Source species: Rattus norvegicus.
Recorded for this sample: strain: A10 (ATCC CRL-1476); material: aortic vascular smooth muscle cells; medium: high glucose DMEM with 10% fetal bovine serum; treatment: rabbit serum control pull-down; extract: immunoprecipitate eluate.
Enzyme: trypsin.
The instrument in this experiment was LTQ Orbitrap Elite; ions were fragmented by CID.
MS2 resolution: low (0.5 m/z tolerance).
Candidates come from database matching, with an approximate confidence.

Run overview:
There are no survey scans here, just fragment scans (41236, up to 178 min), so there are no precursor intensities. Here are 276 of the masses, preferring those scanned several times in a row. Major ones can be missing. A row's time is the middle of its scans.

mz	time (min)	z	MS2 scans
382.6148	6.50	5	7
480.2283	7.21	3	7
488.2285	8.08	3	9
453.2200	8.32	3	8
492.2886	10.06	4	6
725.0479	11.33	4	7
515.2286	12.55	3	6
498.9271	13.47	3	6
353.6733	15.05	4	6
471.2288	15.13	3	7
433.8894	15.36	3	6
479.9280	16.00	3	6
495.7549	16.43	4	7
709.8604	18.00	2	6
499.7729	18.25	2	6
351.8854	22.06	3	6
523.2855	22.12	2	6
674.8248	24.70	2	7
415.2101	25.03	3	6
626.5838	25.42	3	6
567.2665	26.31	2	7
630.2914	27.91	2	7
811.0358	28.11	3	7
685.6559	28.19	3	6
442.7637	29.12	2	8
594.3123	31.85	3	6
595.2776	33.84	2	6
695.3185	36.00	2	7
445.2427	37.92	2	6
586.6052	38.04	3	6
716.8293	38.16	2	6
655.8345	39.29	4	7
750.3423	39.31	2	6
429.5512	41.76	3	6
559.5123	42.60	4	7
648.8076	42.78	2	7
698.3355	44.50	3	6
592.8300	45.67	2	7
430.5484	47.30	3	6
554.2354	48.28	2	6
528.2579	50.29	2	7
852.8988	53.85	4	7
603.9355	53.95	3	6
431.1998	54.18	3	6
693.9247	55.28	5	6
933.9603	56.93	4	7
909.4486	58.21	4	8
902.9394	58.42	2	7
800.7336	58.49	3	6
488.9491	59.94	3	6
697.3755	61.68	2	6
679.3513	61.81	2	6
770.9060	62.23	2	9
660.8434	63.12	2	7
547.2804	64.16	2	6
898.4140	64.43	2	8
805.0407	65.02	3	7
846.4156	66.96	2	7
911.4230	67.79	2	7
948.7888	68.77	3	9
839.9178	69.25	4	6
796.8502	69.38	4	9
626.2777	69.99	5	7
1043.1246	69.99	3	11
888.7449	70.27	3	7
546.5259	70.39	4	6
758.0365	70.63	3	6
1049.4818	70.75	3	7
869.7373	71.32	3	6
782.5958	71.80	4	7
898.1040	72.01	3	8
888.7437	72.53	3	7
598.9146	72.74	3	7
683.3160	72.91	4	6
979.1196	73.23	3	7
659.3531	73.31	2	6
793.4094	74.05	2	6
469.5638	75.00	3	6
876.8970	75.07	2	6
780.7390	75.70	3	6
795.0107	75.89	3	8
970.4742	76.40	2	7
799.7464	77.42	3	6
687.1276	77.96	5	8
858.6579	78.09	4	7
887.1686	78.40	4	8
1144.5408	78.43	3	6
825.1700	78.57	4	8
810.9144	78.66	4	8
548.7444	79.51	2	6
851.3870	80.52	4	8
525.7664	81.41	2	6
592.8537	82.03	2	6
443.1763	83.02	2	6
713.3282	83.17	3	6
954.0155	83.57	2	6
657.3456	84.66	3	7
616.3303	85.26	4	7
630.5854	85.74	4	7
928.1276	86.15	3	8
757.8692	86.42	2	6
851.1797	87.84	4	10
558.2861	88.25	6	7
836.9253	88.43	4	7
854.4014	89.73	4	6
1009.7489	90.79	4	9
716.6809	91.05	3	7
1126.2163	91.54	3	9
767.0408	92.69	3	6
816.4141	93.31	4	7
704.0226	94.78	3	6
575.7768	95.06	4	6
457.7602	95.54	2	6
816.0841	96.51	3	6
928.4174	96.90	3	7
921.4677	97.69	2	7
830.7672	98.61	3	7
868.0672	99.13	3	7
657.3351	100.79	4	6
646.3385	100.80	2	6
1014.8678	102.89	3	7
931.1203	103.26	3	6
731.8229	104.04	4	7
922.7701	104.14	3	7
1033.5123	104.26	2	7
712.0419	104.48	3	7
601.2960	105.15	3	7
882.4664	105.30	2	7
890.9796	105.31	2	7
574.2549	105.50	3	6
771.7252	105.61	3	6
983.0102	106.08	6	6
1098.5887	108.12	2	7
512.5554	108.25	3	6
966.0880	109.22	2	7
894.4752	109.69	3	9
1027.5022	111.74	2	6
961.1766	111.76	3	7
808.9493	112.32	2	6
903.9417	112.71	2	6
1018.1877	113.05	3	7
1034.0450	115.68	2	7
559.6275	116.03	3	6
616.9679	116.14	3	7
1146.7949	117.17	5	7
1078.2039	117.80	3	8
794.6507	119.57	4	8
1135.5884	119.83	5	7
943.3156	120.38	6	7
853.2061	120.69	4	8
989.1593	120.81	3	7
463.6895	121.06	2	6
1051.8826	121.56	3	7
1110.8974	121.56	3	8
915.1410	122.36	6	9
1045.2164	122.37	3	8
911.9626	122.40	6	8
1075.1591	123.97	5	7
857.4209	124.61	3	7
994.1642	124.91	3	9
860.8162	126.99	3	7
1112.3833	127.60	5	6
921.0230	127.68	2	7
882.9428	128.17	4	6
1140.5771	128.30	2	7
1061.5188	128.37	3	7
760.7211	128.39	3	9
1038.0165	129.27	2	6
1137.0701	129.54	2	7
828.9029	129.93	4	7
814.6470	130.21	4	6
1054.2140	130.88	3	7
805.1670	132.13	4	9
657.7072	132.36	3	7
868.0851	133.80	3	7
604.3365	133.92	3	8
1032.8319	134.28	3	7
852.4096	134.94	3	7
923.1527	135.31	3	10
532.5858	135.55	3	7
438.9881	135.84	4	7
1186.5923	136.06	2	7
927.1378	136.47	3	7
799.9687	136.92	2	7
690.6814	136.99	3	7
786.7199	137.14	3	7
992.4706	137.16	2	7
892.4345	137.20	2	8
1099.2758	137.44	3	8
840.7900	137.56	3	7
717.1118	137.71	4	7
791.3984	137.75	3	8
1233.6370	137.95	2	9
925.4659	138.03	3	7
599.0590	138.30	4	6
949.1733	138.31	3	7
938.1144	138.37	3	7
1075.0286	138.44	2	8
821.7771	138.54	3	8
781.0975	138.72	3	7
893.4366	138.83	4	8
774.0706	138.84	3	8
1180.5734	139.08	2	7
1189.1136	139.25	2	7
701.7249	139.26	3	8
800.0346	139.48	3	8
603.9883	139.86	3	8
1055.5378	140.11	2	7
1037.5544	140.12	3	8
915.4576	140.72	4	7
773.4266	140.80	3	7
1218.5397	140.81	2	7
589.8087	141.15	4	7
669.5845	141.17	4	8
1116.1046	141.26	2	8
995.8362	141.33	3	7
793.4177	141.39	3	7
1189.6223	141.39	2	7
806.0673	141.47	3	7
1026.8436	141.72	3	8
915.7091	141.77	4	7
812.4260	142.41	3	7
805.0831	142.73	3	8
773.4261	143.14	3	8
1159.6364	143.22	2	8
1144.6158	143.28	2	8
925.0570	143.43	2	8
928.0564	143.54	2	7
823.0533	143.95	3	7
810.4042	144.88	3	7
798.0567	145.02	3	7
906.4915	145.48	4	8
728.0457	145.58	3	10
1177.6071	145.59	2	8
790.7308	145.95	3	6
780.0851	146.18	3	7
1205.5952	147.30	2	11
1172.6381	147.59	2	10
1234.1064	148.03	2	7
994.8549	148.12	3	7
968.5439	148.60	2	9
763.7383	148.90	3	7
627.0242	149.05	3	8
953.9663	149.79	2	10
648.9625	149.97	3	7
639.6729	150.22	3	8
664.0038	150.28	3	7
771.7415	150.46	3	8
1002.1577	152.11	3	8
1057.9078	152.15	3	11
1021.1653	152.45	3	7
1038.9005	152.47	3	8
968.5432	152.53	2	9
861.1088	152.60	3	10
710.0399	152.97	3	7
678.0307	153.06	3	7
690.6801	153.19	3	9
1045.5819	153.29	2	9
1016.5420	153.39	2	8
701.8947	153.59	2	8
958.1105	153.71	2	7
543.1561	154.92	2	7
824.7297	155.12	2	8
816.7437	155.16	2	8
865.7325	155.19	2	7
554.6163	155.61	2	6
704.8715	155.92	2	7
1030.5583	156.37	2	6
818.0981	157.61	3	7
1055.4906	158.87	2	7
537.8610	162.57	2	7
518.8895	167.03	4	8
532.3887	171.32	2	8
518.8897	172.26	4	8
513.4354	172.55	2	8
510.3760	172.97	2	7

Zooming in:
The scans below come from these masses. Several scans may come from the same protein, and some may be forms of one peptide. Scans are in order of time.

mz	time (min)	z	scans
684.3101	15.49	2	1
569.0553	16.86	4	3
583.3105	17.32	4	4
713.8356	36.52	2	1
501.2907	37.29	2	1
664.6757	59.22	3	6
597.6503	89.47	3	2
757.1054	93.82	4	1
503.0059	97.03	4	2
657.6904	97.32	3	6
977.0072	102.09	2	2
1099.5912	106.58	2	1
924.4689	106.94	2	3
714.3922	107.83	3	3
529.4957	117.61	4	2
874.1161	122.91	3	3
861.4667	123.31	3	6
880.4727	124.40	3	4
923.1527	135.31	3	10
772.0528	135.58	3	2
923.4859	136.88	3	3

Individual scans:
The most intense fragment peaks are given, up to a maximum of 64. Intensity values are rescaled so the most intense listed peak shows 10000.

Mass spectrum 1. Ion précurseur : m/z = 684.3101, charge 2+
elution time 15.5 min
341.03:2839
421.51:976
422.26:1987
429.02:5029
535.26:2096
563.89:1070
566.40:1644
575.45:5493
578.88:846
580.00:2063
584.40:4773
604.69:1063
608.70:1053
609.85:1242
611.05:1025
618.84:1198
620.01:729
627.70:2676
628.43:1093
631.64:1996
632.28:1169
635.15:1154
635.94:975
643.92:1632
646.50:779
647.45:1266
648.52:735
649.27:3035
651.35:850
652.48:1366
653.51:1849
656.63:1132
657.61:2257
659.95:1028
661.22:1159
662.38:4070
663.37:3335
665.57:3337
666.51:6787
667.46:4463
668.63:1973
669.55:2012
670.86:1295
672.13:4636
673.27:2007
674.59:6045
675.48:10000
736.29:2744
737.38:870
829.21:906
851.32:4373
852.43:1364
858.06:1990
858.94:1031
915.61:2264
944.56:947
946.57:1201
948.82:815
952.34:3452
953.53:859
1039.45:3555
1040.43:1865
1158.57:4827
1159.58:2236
Peaks accounted for:
  675.48 precursor-H2O²⁺
  584.40 y_10²⁺
  851.32 y_7
  1039.45 y_9
  952.34 y_8
  649.27 y_5
  736.29 y_6
  627.70 y_11²⁺
  535.26 y_4
  422.26 y_3
  1040.43 y_9 isotope
  852.43 y_7 isotope
  632.28 b_6
  737.38 y_6 isotope
  953.53 y_8 isotope
Candidate: LSQSTDSNLC[Carbamidomethyl]DK, confident, 99%
From: Armadillo repeat-containing protein 8 (Armc8, F1M943)

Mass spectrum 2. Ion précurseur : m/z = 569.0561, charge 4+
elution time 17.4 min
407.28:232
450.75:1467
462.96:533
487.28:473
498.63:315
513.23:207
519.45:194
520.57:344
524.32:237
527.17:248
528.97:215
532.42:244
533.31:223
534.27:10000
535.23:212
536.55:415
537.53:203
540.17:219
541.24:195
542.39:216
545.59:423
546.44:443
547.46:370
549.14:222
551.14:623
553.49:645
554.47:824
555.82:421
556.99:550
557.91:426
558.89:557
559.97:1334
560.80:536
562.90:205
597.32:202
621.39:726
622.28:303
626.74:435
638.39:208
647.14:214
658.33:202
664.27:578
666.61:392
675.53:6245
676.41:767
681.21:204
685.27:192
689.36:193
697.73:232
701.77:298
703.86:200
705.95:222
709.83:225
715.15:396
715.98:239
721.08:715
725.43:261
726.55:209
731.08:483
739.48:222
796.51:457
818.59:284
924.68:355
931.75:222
Peaks accounted for:
  675.53 y_12²⁺
  450.75 y_12³⁺
  796.51 b_8
  725.43 b_7
  638.39 b_6
Candidate: LGIKPESAQPHRPTTNPNTSK, confident, 99%
From: Cysteine and glycine-rich protein 2 (Csrp2, Q62908)

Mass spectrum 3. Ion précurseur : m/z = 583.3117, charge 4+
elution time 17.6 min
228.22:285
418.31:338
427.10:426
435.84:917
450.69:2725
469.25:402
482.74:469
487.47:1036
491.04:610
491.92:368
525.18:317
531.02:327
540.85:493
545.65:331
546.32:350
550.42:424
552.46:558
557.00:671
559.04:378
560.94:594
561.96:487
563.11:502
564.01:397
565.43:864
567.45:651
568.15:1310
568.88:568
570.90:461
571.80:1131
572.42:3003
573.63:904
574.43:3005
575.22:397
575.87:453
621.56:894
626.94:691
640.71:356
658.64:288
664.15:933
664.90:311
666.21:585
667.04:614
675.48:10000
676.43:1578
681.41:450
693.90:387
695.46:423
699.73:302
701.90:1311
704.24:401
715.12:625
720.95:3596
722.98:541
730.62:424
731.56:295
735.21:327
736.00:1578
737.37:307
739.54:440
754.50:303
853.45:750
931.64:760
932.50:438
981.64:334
Relative to scan 2, this peptide measures about 57.02 Da heavier. Recurring here: scan 2's y_12²⁺ and y_12³⁺. Shifted by that mass: scan 2's b_6 to 695.46, b_8 to 853.45.
Peaks accounted for:
  675.48 y_12²⁺
  720.95 y_20³⁺
  450.69 y_12³⁺
  701.90 y_19³⁺
  487.47 y_13-H2O³⁺
  664.15 y_18³⁺
  621.56 y_17³⁺
  931.64 y_17²⁺
  853.45 b_8
  626.94 y_11²⁺
  739.54 y_13²⁺
  695.46 b_6
  469.25 b_4
  546.32 y_5
  981.64 b_9
  228.22 b_2
Candidate: [Carbamidomethyl]-LGIKPESAQPHRPTTNPNTSK, leaning, 80%
From: Cysteine and glycine-rich protein 2 (Csrp2, Q62908), if the peptide is right

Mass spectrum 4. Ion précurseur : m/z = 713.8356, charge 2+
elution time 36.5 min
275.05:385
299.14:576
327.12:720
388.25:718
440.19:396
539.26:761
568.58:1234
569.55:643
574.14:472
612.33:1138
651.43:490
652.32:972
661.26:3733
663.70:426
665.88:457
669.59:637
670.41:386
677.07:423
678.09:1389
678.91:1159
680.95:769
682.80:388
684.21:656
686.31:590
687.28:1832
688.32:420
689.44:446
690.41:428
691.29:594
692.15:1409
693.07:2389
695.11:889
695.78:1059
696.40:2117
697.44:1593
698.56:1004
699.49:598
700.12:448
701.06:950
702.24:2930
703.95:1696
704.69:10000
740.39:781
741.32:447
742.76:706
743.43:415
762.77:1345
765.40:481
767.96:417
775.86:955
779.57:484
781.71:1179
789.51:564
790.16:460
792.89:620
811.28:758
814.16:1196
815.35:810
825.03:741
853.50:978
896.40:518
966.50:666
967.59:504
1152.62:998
Peaks accounted for:
  704.69 precursor-H2O²⁺
  687.28 b_6
  612.33 y_5
  1152.62 y_10
  853.50 y_7
  740.39 y_6
  966.50 y_8
  967.59 y_8 isotope
  574.14 b_5
  741.32 y_6 isotope
  688.32 b_6 isotope
  275.05 b_2
Candidate: NC[Carbamidomethyl]GELLQSTYNK, fairly confident, 90%
From: Small ribosomal subunit protein mS29 (Dap3, A0A0G2K264)

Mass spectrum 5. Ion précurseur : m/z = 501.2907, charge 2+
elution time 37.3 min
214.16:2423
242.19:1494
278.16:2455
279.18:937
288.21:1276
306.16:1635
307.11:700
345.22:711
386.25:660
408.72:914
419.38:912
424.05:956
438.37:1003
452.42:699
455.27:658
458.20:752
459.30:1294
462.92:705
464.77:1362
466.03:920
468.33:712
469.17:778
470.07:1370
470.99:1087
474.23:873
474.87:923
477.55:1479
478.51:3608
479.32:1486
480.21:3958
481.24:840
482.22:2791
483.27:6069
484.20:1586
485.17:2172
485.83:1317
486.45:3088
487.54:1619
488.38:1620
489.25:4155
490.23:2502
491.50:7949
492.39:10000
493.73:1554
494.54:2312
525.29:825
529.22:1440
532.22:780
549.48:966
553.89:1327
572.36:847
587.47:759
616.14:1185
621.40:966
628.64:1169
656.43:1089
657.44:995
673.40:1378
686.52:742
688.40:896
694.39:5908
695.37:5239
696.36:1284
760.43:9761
Peaks accounted for:
  492.39 precursor-H2O²⁺
  760.43 y_7
  214.16 a_2
  242.19 b_2
  673.40 y_6
  459.30 y_4
  288.21 y_2
  572.36 y_5
  525.29 b_5-H2O
  686.52 a_7
  345.22 y_3
Candidate: [Carbamidomethyl]-AISTLNGLR, leaning, 65%
From: ELAV-like protein 1 (Elavl1, B5DF91), if the peptide is right

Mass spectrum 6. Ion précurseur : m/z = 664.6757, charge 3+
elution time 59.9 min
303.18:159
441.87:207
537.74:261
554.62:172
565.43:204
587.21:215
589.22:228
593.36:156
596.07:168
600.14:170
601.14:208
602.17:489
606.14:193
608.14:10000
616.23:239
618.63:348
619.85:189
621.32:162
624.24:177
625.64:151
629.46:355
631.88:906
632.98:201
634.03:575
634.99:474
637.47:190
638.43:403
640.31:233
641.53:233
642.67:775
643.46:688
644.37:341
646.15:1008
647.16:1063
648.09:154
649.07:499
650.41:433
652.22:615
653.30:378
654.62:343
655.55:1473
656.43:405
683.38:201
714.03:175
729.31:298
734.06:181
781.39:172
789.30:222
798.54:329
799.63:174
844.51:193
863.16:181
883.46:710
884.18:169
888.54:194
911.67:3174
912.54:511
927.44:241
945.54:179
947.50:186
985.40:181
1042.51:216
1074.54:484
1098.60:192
Peaks accounted for: nothing assigned
Candidate: not identified

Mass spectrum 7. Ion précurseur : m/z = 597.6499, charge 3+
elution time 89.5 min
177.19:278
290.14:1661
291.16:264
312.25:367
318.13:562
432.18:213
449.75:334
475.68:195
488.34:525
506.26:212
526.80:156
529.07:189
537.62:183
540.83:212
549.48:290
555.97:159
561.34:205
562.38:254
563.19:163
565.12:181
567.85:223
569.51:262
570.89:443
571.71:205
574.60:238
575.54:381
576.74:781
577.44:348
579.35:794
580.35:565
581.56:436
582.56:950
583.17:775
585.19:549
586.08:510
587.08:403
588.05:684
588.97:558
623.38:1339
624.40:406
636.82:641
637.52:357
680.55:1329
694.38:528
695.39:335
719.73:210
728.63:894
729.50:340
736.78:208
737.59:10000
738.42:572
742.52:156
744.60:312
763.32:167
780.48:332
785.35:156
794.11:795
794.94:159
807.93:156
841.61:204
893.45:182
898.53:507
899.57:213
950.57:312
Peaks accounted for:
  737.59 y_14²⁺
  290.14 a_2
  623.38 y_5
  680.55 y_13²⁺
  728.63 y_14-H2O²⁺
  794.11 y_15²⁺
  636.82 y_12²⁺
  318.13 b_2
  694.38 y_6
  898.53 y_8
  449.75 y_8²⁺
  780.48 b_7
  950.57 b_9
  177.19 a_1
  899.57 y_8 isotope
  432.18 b_3
  841.61 y_7
  893.45 b_8
Candidate: [Carbamidomethyl]-FLNSGGFIGFAPTIHR, fairly confident, 85%
From: Multifunctional procollagen lysine hydroxylase and glycosyltransferase LH3 (Plod3, Q5U367)

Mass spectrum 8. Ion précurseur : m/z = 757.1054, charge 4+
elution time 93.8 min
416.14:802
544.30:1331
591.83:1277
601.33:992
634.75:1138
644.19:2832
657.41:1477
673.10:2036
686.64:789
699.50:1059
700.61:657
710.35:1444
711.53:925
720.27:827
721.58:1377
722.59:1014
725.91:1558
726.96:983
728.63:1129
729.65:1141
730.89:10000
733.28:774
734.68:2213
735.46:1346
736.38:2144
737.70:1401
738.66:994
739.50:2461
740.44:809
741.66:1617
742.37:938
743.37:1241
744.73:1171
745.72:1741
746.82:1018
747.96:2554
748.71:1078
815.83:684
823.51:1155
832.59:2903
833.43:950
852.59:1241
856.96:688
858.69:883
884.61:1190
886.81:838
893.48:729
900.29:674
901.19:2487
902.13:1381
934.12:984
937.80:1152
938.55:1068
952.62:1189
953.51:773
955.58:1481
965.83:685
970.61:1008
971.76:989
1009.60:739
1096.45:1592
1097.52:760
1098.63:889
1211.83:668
Peaks accounted for:
  832.59 b_16²⁺
  901.19 b_17²⁺
  745.72 y_14²⁺
  1096.45 y_10
  710.35 y_6
  952.62 y_8
  823.51 y_7
  953.51 y_8 isotope
  1097.52 y_10 isotope
  1009.60 y_9
Candidate: ITSAVWGPLGEC[Carbamidomethyl]IIAGHESGELNQYSAK + a calcium ion in place of two protons (+37.947 Da) (site open), fairly confident, 90%
From: Eukaryotic translation initiation factor 3 subunit I (Eif3i, B0BNA7)

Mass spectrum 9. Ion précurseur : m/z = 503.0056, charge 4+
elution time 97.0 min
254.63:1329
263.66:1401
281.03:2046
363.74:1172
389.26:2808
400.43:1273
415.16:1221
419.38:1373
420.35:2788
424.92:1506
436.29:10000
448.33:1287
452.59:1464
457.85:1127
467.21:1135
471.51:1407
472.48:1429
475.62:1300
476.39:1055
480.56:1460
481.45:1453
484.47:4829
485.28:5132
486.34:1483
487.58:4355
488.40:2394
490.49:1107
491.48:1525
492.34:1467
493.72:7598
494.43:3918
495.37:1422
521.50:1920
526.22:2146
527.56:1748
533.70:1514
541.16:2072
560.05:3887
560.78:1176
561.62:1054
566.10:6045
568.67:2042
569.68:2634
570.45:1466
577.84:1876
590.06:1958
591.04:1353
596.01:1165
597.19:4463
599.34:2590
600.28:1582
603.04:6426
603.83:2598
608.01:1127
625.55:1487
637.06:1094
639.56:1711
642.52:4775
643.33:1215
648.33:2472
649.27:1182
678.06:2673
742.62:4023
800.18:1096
Peaks accounted for: nothing assigned
Candidate: not identified

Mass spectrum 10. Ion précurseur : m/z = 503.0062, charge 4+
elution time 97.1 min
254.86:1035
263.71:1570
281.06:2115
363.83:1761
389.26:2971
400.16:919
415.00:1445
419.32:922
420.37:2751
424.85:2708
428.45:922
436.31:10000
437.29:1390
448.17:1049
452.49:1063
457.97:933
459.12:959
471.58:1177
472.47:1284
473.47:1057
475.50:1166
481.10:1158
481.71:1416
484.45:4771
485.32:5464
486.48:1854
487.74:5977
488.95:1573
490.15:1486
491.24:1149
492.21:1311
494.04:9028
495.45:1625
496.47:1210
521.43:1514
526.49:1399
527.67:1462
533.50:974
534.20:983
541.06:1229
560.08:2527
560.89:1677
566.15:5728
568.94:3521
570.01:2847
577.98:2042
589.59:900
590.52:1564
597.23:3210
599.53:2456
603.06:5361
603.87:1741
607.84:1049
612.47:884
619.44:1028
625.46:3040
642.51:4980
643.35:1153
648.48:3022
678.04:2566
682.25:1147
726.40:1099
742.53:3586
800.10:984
Peaks accounted for: nothing assigned
Candidate: unknown

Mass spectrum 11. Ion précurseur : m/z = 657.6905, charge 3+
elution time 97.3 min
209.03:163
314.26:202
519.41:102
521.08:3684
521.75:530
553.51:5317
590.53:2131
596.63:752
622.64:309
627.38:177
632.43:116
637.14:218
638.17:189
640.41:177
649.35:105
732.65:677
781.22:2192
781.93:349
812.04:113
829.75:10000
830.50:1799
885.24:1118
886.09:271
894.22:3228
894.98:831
Peaks accounted for:
  829.75 y_15²⁺
  553.51 y_15³⁺
  521.08 y_14³⁺
  894.22 y_16²⁺
  781.22 y_14²⁺
  590.53 y_16-H2O³⁺
  885.24 y_16-H2O²⁺
  596.63 y_16³⁺
  732.65 y_13²⁺
  637.14 y_5-H2O
  314.26 b_3
Candidate: AIEPPPLDAVIEAEHTLR, fairly confident, 90%
From: ATP-dependent RNA helicase A (Dhx9, A0A8I6ABZ7)

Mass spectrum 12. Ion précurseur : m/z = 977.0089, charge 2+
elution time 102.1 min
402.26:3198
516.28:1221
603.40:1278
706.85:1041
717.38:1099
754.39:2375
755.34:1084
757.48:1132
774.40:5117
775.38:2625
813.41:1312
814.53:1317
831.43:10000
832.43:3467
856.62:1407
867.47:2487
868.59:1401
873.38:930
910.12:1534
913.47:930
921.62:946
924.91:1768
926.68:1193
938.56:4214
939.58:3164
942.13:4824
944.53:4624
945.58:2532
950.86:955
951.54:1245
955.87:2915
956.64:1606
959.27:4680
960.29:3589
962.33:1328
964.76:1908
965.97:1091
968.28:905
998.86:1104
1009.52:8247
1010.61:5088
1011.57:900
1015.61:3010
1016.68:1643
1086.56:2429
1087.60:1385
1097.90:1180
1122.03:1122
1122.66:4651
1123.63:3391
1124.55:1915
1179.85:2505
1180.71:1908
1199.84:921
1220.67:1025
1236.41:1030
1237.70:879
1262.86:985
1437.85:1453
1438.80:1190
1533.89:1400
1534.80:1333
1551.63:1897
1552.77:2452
Peaks accounted for:
  831.43 y_9
  1009.52 b_9
  774.40 y_8
  1010.61 b_9 isotope
  1122.66 b_10
  944.53 y_10
  938.56 b_8
  832.43 y_9 isotope
  1123.63 b_10 isotope
  402.26 y_4
  939.58 b_8 isotope
  1015.61 y_11
  775.38 y_8 isotope
  945.58 y_10 isotope
  867.47 b_7
  1086.56 y_12
  754.39 b_6
  1016.68 y_11 isotope
  1437.85 b_14
  868.59 b_7 isotope
  1533.89 b_15-H2O
  1087.60 y_12 isotope
  813.41 y_9-H2O
  603.40 y_6
  516.28 y_5
  1438.80 b_14 isotope
  717.38 y_7
  755.34 b_6 isotope
  968.28 precursor-H2O²⁺
Candidate: [Carbamidomethyl]-YVASYLLAALGGNSNPSAK, leaning, 75%
From: Large ribosomal subunit protein P2 (Rplp2, P02401), if the peptide is right

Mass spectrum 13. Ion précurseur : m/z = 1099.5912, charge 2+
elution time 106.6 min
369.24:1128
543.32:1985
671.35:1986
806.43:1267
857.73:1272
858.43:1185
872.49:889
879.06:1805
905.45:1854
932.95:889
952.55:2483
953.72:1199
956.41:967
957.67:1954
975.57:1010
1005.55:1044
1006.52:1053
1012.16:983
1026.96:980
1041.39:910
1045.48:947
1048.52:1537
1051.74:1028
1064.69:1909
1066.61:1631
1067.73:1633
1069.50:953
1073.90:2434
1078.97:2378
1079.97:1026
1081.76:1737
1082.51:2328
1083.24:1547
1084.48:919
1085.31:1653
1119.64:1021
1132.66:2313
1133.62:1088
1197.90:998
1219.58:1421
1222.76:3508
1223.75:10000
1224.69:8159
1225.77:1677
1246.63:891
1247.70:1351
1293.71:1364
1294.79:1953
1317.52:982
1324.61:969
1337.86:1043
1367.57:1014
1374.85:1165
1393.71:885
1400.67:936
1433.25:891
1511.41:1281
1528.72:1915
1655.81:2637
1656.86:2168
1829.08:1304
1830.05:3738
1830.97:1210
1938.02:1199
Peaks accounted for:
  1655.81 b_14
  952.55 y_9
  1132.66 b_9
  1656.86 b_14 isotope
  671.35 y_6
  543.32 y_5
  905.45 b_7
  1066.61 y_10
  1293.71 y_12
  806.43 b_6
  953.72 y_9 isotope
  1133.62 b_9 isotope
  1246.63 b_10
Candidate: [Carbamidomethyl]-TYEELLVNLNPIAQPLASR, tentative, 40%
From: H/ACA ribonucleoprotein complex subunit 2 (Nhp2, A6HE60), if the peptide is right

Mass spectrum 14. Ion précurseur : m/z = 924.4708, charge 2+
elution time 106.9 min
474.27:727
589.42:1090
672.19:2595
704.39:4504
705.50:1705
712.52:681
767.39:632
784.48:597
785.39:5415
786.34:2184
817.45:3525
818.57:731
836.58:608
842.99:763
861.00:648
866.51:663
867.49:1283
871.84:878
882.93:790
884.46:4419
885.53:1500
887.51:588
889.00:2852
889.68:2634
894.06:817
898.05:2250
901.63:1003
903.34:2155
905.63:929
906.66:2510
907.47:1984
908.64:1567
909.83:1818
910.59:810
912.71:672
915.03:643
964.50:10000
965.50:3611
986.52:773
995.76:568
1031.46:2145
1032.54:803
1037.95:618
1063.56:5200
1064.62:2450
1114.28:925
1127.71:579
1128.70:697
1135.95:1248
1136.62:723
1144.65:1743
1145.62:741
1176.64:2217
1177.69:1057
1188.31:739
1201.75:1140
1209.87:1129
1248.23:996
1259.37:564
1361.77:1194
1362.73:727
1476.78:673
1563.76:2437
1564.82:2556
Peaks accounted for:
  964.50 y_7
  785.39 b_7
  1063.56 y_8
  704.39 y_5
  884.46 b_8
  965.50 y_7 isotope
  817.45 y_6
  672.19 b_6
  1564.82 y_13 isotope
  1064.62 y_8 isotope
  1563.76 y_13
  1176.64 y_9
  786.34 b_7 isotope
  1031.46 b_9
  1144.65 b_10
  705.50 y_5 isotope
  885.53 b_8 isotope
  867.49 b_8-NH3
  1361.77 y_11
  1177.69 y_9 isotope
  1032.54 b_9 isotope
  1145.62 b_10 isotope
  818.57 y_6 isotope
  474.27 y_3
  1362.73 y_11 isotope
  1476.78 y_12
  866.51 b_8-H2O
  767.39 b_7-H2O
  1127.71 b_10-NH3
Candidate: [Carbamidomethyl]-VQSDGQIVFIDDWIR, leaning, 75%
From: ATP-dependent RNA helicase A (Dhx9, A0A8I6ABZ7), if the peptide is right

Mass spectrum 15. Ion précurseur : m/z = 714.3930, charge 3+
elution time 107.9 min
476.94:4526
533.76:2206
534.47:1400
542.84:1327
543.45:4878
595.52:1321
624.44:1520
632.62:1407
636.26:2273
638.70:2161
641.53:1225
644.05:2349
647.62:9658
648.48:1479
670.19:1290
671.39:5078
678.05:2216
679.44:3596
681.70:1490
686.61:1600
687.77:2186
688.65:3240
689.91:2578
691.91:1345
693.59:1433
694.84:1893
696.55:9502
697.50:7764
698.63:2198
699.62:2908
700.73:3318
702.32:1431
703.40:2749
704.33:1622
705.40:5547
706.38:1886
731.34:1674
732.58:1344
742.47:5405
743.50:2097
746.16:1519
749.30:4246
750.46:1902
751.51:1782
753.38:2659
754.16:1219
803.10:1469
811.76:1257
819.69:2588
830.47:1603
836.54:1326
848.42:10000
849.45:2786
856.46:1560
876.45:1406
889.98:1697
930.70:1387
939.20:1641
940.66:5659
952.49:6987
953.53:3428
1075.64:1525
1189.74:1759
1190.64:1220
Peaks accounted for:
  848.42 b_7 or b_15²⁺
  647.62 y_12²⁺
  952.49 y_9
  940.66 b_17²⁺
  742.47 y_7
  671.39 y_6
  543.45 y_5
  476.94 y_9²⁺
  749.30 b_6
  953.53 y_9 isotope
  700.73 b_12²⁺
  753.38 y_14²⁺
  644.05 b_11²⁺
  636.26 b_5
  533.76 y_10²⁺
  743.50 y_7 isotope
  750.46 b_6 isotope
  731.34 b_6-H2O
  939.20 y_17²⁺
  1075.64 b_9
  595.52 b_10²⁺
Candidate: TYEELLVNLNPIAQPLASR, confident, 99%
From: H/ACA ribonucleoprotein complex subunit 2 (Nhp2, A6HE60)

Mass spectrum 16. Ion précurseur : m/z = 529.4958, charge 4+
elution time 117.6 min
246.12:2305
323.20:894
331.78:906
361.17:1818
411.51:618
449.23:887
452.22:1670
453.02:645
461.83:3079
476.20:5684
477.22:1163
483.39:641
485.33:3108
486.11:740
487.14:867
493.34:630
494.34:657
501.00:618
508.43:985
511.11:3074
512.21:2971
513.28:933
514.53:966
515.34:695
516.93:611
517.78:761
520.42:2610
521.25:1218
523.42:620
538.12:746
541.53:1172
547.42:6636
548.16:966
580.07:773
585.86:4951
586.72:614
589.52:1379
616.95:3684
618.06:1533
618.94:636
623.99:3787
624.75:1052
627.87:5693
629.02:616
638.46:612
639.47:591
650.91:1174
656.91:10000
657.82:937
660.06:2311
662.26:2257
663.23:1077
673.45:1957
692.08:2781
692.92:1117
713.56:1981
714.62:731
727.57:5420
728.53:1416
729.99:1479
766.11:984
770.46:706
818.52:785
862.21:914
Peaks accounted for: nothing assigned
Candidate: none found

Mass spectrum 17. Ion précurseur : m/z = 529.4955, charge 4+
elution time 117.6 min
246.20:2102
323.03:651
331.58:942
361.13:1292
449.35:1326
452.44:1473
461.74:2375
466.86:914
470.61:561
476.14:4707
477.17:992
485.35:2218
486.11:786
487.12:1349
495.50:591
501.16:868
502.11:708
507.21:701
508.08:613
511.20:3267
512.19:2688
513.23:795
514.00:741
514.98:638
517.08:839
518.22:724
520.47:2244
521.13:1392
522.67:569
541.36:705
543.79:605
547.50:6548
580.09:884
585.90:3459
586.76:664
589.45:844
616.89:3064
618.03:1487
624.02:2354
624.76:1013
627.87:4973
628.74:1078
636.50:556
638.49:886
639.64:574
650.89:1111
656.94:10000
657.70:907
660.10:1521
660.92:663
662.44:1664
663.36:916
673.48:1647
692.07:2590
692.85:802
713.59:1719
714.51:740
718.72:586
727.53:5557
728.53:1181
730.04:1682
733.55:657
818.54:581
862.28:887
Peaks accounted for: nothing assigned
Candidate: no peptide assigned

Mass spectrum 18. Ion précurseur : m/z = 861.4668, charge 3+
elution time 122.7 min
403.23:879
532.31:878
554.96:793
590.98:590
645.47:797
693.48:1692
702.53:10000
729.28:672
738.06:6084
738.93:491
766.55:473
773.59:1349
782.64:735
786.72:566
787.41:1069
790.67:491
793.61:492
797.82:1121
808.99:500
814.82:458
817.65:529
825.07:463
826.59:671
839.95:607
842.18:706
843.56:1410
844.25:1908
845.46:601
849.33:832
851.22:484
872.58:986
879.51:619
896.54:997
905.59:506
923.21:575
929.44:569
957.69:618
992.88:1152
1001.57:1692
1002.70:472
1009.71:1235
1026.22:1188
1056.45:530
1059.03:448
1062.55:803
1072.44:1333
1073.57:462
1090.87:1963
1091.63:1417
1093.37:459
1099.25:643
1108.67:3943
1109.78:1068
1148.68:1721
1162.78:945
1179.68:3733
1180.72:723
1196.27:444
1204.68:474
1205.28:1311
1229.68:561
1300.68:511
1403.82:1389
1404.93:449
Peaks accounted for:
  702.53 y_12²⁺
  738.06 y_13²⁺
  1108.67 b_10
  1179.68 b_11
  1090.87 b_20²⁺
  844.25 y_15²⁺
  1148.68 y_9
  693.48 y_12-H2O²⁺
  1001.57 y_8
  1403.82 y_12
  773.59 y_6
  1009.71 b_9
  1026.22 b_19²⁺
  787.41 y_14²⁺
  1109.78 b_10 isotope
  896.54 b_8
  872.58 y_7
  403.23 y_3
  532.31 y_4
  645.47 y_5
  782.64 b_15-H2O²⁺
  1180.72 b_11 isotope
  879.51 b_8-NH3
  957.69 y_17²⁺
  905.59 b_17²⁺
  1204.68 b_22²⁺
  1002.70 y_8 isotope
  1404.93 y_12 isotope
Candidate: INNVIDNLIVAPGTFEVQIEEVR, confident, 99%
From: Interleukin enhancer-binding factor 2 (Ilf2, A0A0G2K368)

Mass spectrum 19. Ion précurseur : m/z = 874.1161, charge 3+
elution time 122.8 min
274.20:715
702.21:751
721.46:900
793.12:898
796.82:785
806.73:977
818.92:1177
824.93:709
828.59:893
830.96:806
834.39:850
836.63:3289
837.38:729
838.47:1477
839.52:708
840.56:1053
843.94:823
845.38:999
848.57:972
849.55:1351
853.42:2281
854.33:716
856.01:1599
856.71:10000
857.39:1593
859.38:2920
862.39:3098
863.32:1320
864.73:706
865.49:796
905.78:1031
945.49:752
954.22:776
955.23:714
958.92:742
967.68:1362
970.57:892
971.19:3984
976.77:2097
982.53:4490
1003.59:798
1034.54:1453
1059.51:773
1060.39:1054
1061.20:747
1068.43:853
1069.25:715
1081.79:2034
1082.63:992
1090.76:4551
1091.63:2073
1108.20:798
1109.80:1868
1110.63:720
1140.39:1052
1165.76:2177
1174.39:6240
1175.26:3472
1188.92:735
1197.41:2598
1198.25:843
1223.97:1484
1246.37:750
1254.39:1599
Peaks accounted for: nothing assigned
Candidate: none found

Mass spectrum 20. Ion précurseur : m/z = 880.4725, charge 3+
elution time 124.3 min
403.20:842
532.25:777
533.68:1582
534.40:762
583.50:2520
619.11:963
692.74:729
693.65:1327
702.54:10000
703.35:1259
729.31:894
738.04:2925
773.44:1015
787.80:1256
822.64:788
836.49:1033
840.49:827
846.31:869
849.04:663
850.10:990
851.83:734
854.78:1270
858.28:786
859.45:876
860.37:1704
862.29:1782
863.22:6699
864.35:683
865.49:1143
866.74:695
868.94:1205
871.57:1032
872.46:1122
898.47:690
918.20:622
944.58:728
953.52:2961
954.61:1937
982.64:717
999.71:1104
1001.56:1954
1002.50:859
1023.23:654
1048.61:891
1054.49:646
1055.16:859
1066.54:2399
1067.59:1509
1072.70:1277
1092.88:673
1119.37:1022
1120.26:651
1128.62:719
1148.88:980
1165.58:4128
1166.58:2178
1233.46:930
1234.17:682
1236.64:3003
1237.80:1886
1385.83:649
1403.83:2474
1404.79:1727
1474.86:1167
Against scan 18, the neutral mass is about 57.02 Da heavier. The peaks in common include scan 18's y_4, y_6, y_7, y_8, y_12, y_12²⁺, y_13²⁺ and y_14²⁺. Moved by the same mass, divided by the ion's charge: that scan's b_8 to 953.52, b_9 to 1066.54, b_10 to 1165.58, b_11 to 1236.64, b_19²⁺ to 1054.49.
Peaks accounted for:
  702.54 y_12²⁺
  1165.58 b_10
  1236.64 b_11
  953.52 b_8
  738.04 y_13²⁺
  583.50 b_10²⁺ or a_5
  1403.83 y_12
  1066.54 b_9
  1166.58 b_10 isotope
  1001.56 y_8
  954.61 b_8 isotope
  1237.80 b_11 isotope
  1404.79 y_12 isotope
  1067.59 b_9 isotope
  787.80 y_14²⁺
  1474.86 y_13
  872.46 y_7
  1119.37 b_20²⁺
  773.44 y_6
  619.11 b_11²⁺
  1233.46 b_22²⁺
  1048.61 b_9-H2O
  1002.50 y_8 isotope
  403.20 y_3
  840.49 b_7
  532.25 y_4
  1385.83 y_12-H2O
  1054.49 b_19²⁺
Candidate: [Carbamidomethyl]-INNVIDNLIVAPGTFEVQIEEVR, tentative, 60%; else INNVID[Carbamidomethyl]NLIVAPGTFEVQIEEVR, doubtful, 15%
From: Interleukin enhancer-binding factor 2 (Ilf2, A0A0G2K368), if the peptide is right

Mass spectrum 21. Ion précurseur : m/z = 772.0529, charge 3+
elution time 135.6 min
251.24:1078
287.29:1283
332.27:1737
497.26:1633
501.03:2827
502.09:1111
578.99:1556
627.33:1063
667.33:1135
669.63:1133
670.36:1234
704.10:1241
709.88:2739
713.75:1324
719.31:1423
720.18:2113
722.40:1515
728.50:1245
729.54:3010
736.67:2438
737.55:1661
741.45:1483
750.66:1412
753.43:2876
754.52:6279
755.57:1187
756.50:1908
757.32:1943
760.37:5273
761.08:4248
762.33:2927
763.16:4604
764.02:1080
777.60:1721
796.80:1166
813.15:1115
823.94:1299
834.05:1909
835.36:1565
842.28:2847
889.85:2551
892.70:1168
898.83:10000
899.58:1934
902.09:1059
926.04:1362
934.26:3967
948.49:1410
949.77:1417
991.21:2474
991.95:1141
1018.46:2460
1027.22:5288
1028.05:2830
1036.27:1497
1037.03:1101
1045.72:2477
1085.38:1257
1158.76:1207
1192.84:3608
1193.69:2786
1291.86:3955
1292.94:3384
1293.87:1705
Peaks accounted for: nothing assigned
Candidate: no peptide assigned

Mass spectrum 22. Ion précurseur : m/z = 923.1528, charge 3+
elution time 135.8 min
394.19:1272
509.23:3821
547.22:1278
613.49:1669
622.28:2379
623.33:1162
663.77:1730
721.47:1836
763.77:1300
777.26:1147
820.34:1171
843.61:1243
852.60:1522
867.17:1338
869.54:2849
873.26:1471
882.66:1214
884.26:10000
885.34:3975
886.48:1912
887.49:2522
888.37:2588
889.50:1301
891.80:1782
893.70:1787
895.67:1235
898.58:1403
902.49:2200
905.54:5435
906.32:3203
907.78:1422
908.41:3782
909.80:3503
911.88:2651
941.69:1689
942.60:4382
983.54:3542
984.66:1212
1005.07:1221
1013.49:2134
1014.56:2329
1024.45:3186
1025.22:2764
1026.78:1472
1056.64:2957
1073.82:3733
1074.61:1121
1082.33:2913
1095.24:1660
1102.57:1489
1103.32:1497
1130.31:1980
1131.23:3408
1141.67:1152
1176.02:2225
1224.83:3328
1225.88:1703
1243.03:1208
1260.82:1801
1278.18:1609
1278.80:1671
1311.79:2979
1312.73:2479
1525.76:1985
Peaks accounted for:
  884.26 y_7 or b_17-H2O²⁺
  942.60 b_18²⁺
  509.23 y_4
  1073.82 b_20²⁺
  983.54 y_8
  1024.45 b_19²⁺
  1082.33 y_9
  622.28 y_5
  1525.76 y_13
  1130.31 b_21²⁺
  721.47 y_6
  941.69 b_9
  1278.18 y_23²⁺
  763.77 y_13²⁺
  394.19 y_3
  843.61 b_16²⁺
  984.66 y_8 isotope
  820.34 y_14²⁺
  623.33 y_5 isotope
Candidate: VILSTNIAETSITINDVVYVIDSC[Carbamidomethyl]K, confident, 99%
From: ATP-dependent RNA helicase A (Dhx9, A0A8I6ABZ7)

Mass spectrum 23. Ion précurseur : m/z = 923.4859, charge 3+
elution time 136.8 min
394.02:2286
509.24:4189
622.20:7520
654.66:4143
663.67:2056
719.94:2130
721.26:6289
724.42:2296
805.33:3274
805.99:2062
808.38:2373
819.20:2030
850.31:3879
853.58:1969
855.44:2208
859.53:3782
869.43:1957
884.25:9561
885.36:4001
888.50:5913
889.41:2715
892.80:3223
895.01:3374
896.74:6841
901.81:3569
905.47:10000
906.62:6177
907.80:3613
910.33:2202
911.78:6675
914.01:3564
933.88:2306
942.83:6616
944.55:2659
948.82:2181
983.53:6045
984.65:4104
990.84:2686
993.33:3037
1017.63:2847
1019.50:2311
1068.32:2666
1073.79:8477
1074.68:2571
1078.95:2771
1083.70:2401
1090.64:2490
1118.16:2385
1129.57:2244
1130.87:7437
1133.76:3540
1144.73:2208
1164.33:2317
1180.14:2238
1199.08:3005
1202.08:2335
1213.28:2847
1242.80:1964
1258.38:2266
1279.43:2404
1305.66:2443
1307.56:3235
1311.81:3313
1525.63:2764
Peaks accounted for:
  884.25 y_7
  1073.79 b_20²⁺
  622.20 y_5
  942.83 b_18²⁺
  721.26 y_6
  983.53 y_8
  509.24 y_4
  984.65 y_8 isotope
  885.36 y_7 isotope
  914.01 y_16²⁺
  892.80 b_17²⁺
  1525.63 y_13
  724.42 b_7-NH3
  394.02 y_3
  1129.57 b_11
  719.94 b_14-H2O²⁺
  1242.80 b_12
Candidate: VILSTNIAETSITINDVVYVIDSC[Carbamidomethyl]K selected as M+1, fairly confident, 90%
From: ATP-dependent RNA helicase A (Dhx9, A0A8I6ABZ7)

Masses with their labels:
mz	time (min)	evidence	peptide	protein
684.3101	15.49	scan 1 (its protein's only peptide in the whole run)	LSQSTDSNLC[Carbamidomethyl]DK	Armc8 (rests on one peptide)
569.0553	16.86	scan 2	LGIKPESAQPHRPTTNPNTSK	Csrp2
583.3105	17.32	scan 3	[Carbamidomethyl]-LGIKPESAQPHRPTTNPNTSK (uncertain)	Csrp2, if the peptide is right
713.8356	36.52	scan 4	NC[Carbamidomethyl]GELLQSTYNK	Dap3
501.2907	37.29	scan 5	[Carbamidomethyl]-AISTLNGLR (uncertain)	Elavl1, if the peptide is right
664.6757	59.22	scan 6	unknown	-
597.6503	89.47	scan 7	[Carbamidomethyl]-FLNSGGFIGFAPTIHR	Plod3
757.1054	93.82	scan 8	ITSAVWGPLGEC[Carbamidomethyl]IIAGHESGELNQYSAK, carrying a calcium ion in place of two protons (+37.947 Da) at an undetermined site	Eif3i
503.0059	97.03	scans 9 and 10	unknown	-
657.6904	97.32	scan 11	AIEPPPLDAVIEAEHTLR	Dhx9
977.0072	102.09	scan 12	[Carbamidomethyl]-YVASYLLAALGGNSNPSAK (uncertain)	Rplp2, if the peptide is right
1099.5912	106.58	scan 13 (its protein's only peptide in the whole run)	[Carbamidomethyl]-TYEELLVNLNPIAQPLASR (only a guess)	Nhp2, if the peptide is right (rests on one peptide)
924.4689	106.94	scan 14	[Carbamidomethyl]-VQSDGQIVFIDDWIR (uncertain)	Dhx9, if the peptide is right
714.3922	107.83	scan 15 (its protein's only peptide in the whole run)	TYEELLVNLNPIAQPLASR	Nhp2 (rests on one peptide)
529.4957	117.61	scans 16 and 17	unknown	-
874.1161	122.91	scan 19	unknown	-
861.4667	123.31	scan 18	INNVIDNLIVAPGTFEVQIEEVR	Ilf2
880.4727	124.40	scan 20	[Carbamidomethyl]-INNVIDNLIVAPGTFEVQIEEVR (uncertain)	Ilf2, if the peptide is right
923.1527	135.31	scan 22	VILSTNIAETSITINDVVYVIDSC[Carbamidomethyl]K	Dhx9
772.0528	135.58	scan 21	unknown	-
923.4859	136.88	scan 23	VILSTNIAETSITINDVVYVIDSC[Carbamidomethyl]K selected as M+1	Dhx9

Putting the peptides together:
- Scans 11, 22 and 23: 2 peptides of ATP-dependent RNA helicase A (Dhx9, A0A8I6ABZ7). These scans cover residues 712-736 and 823-840 of its 1392 residues. Scan 14 may belong here too.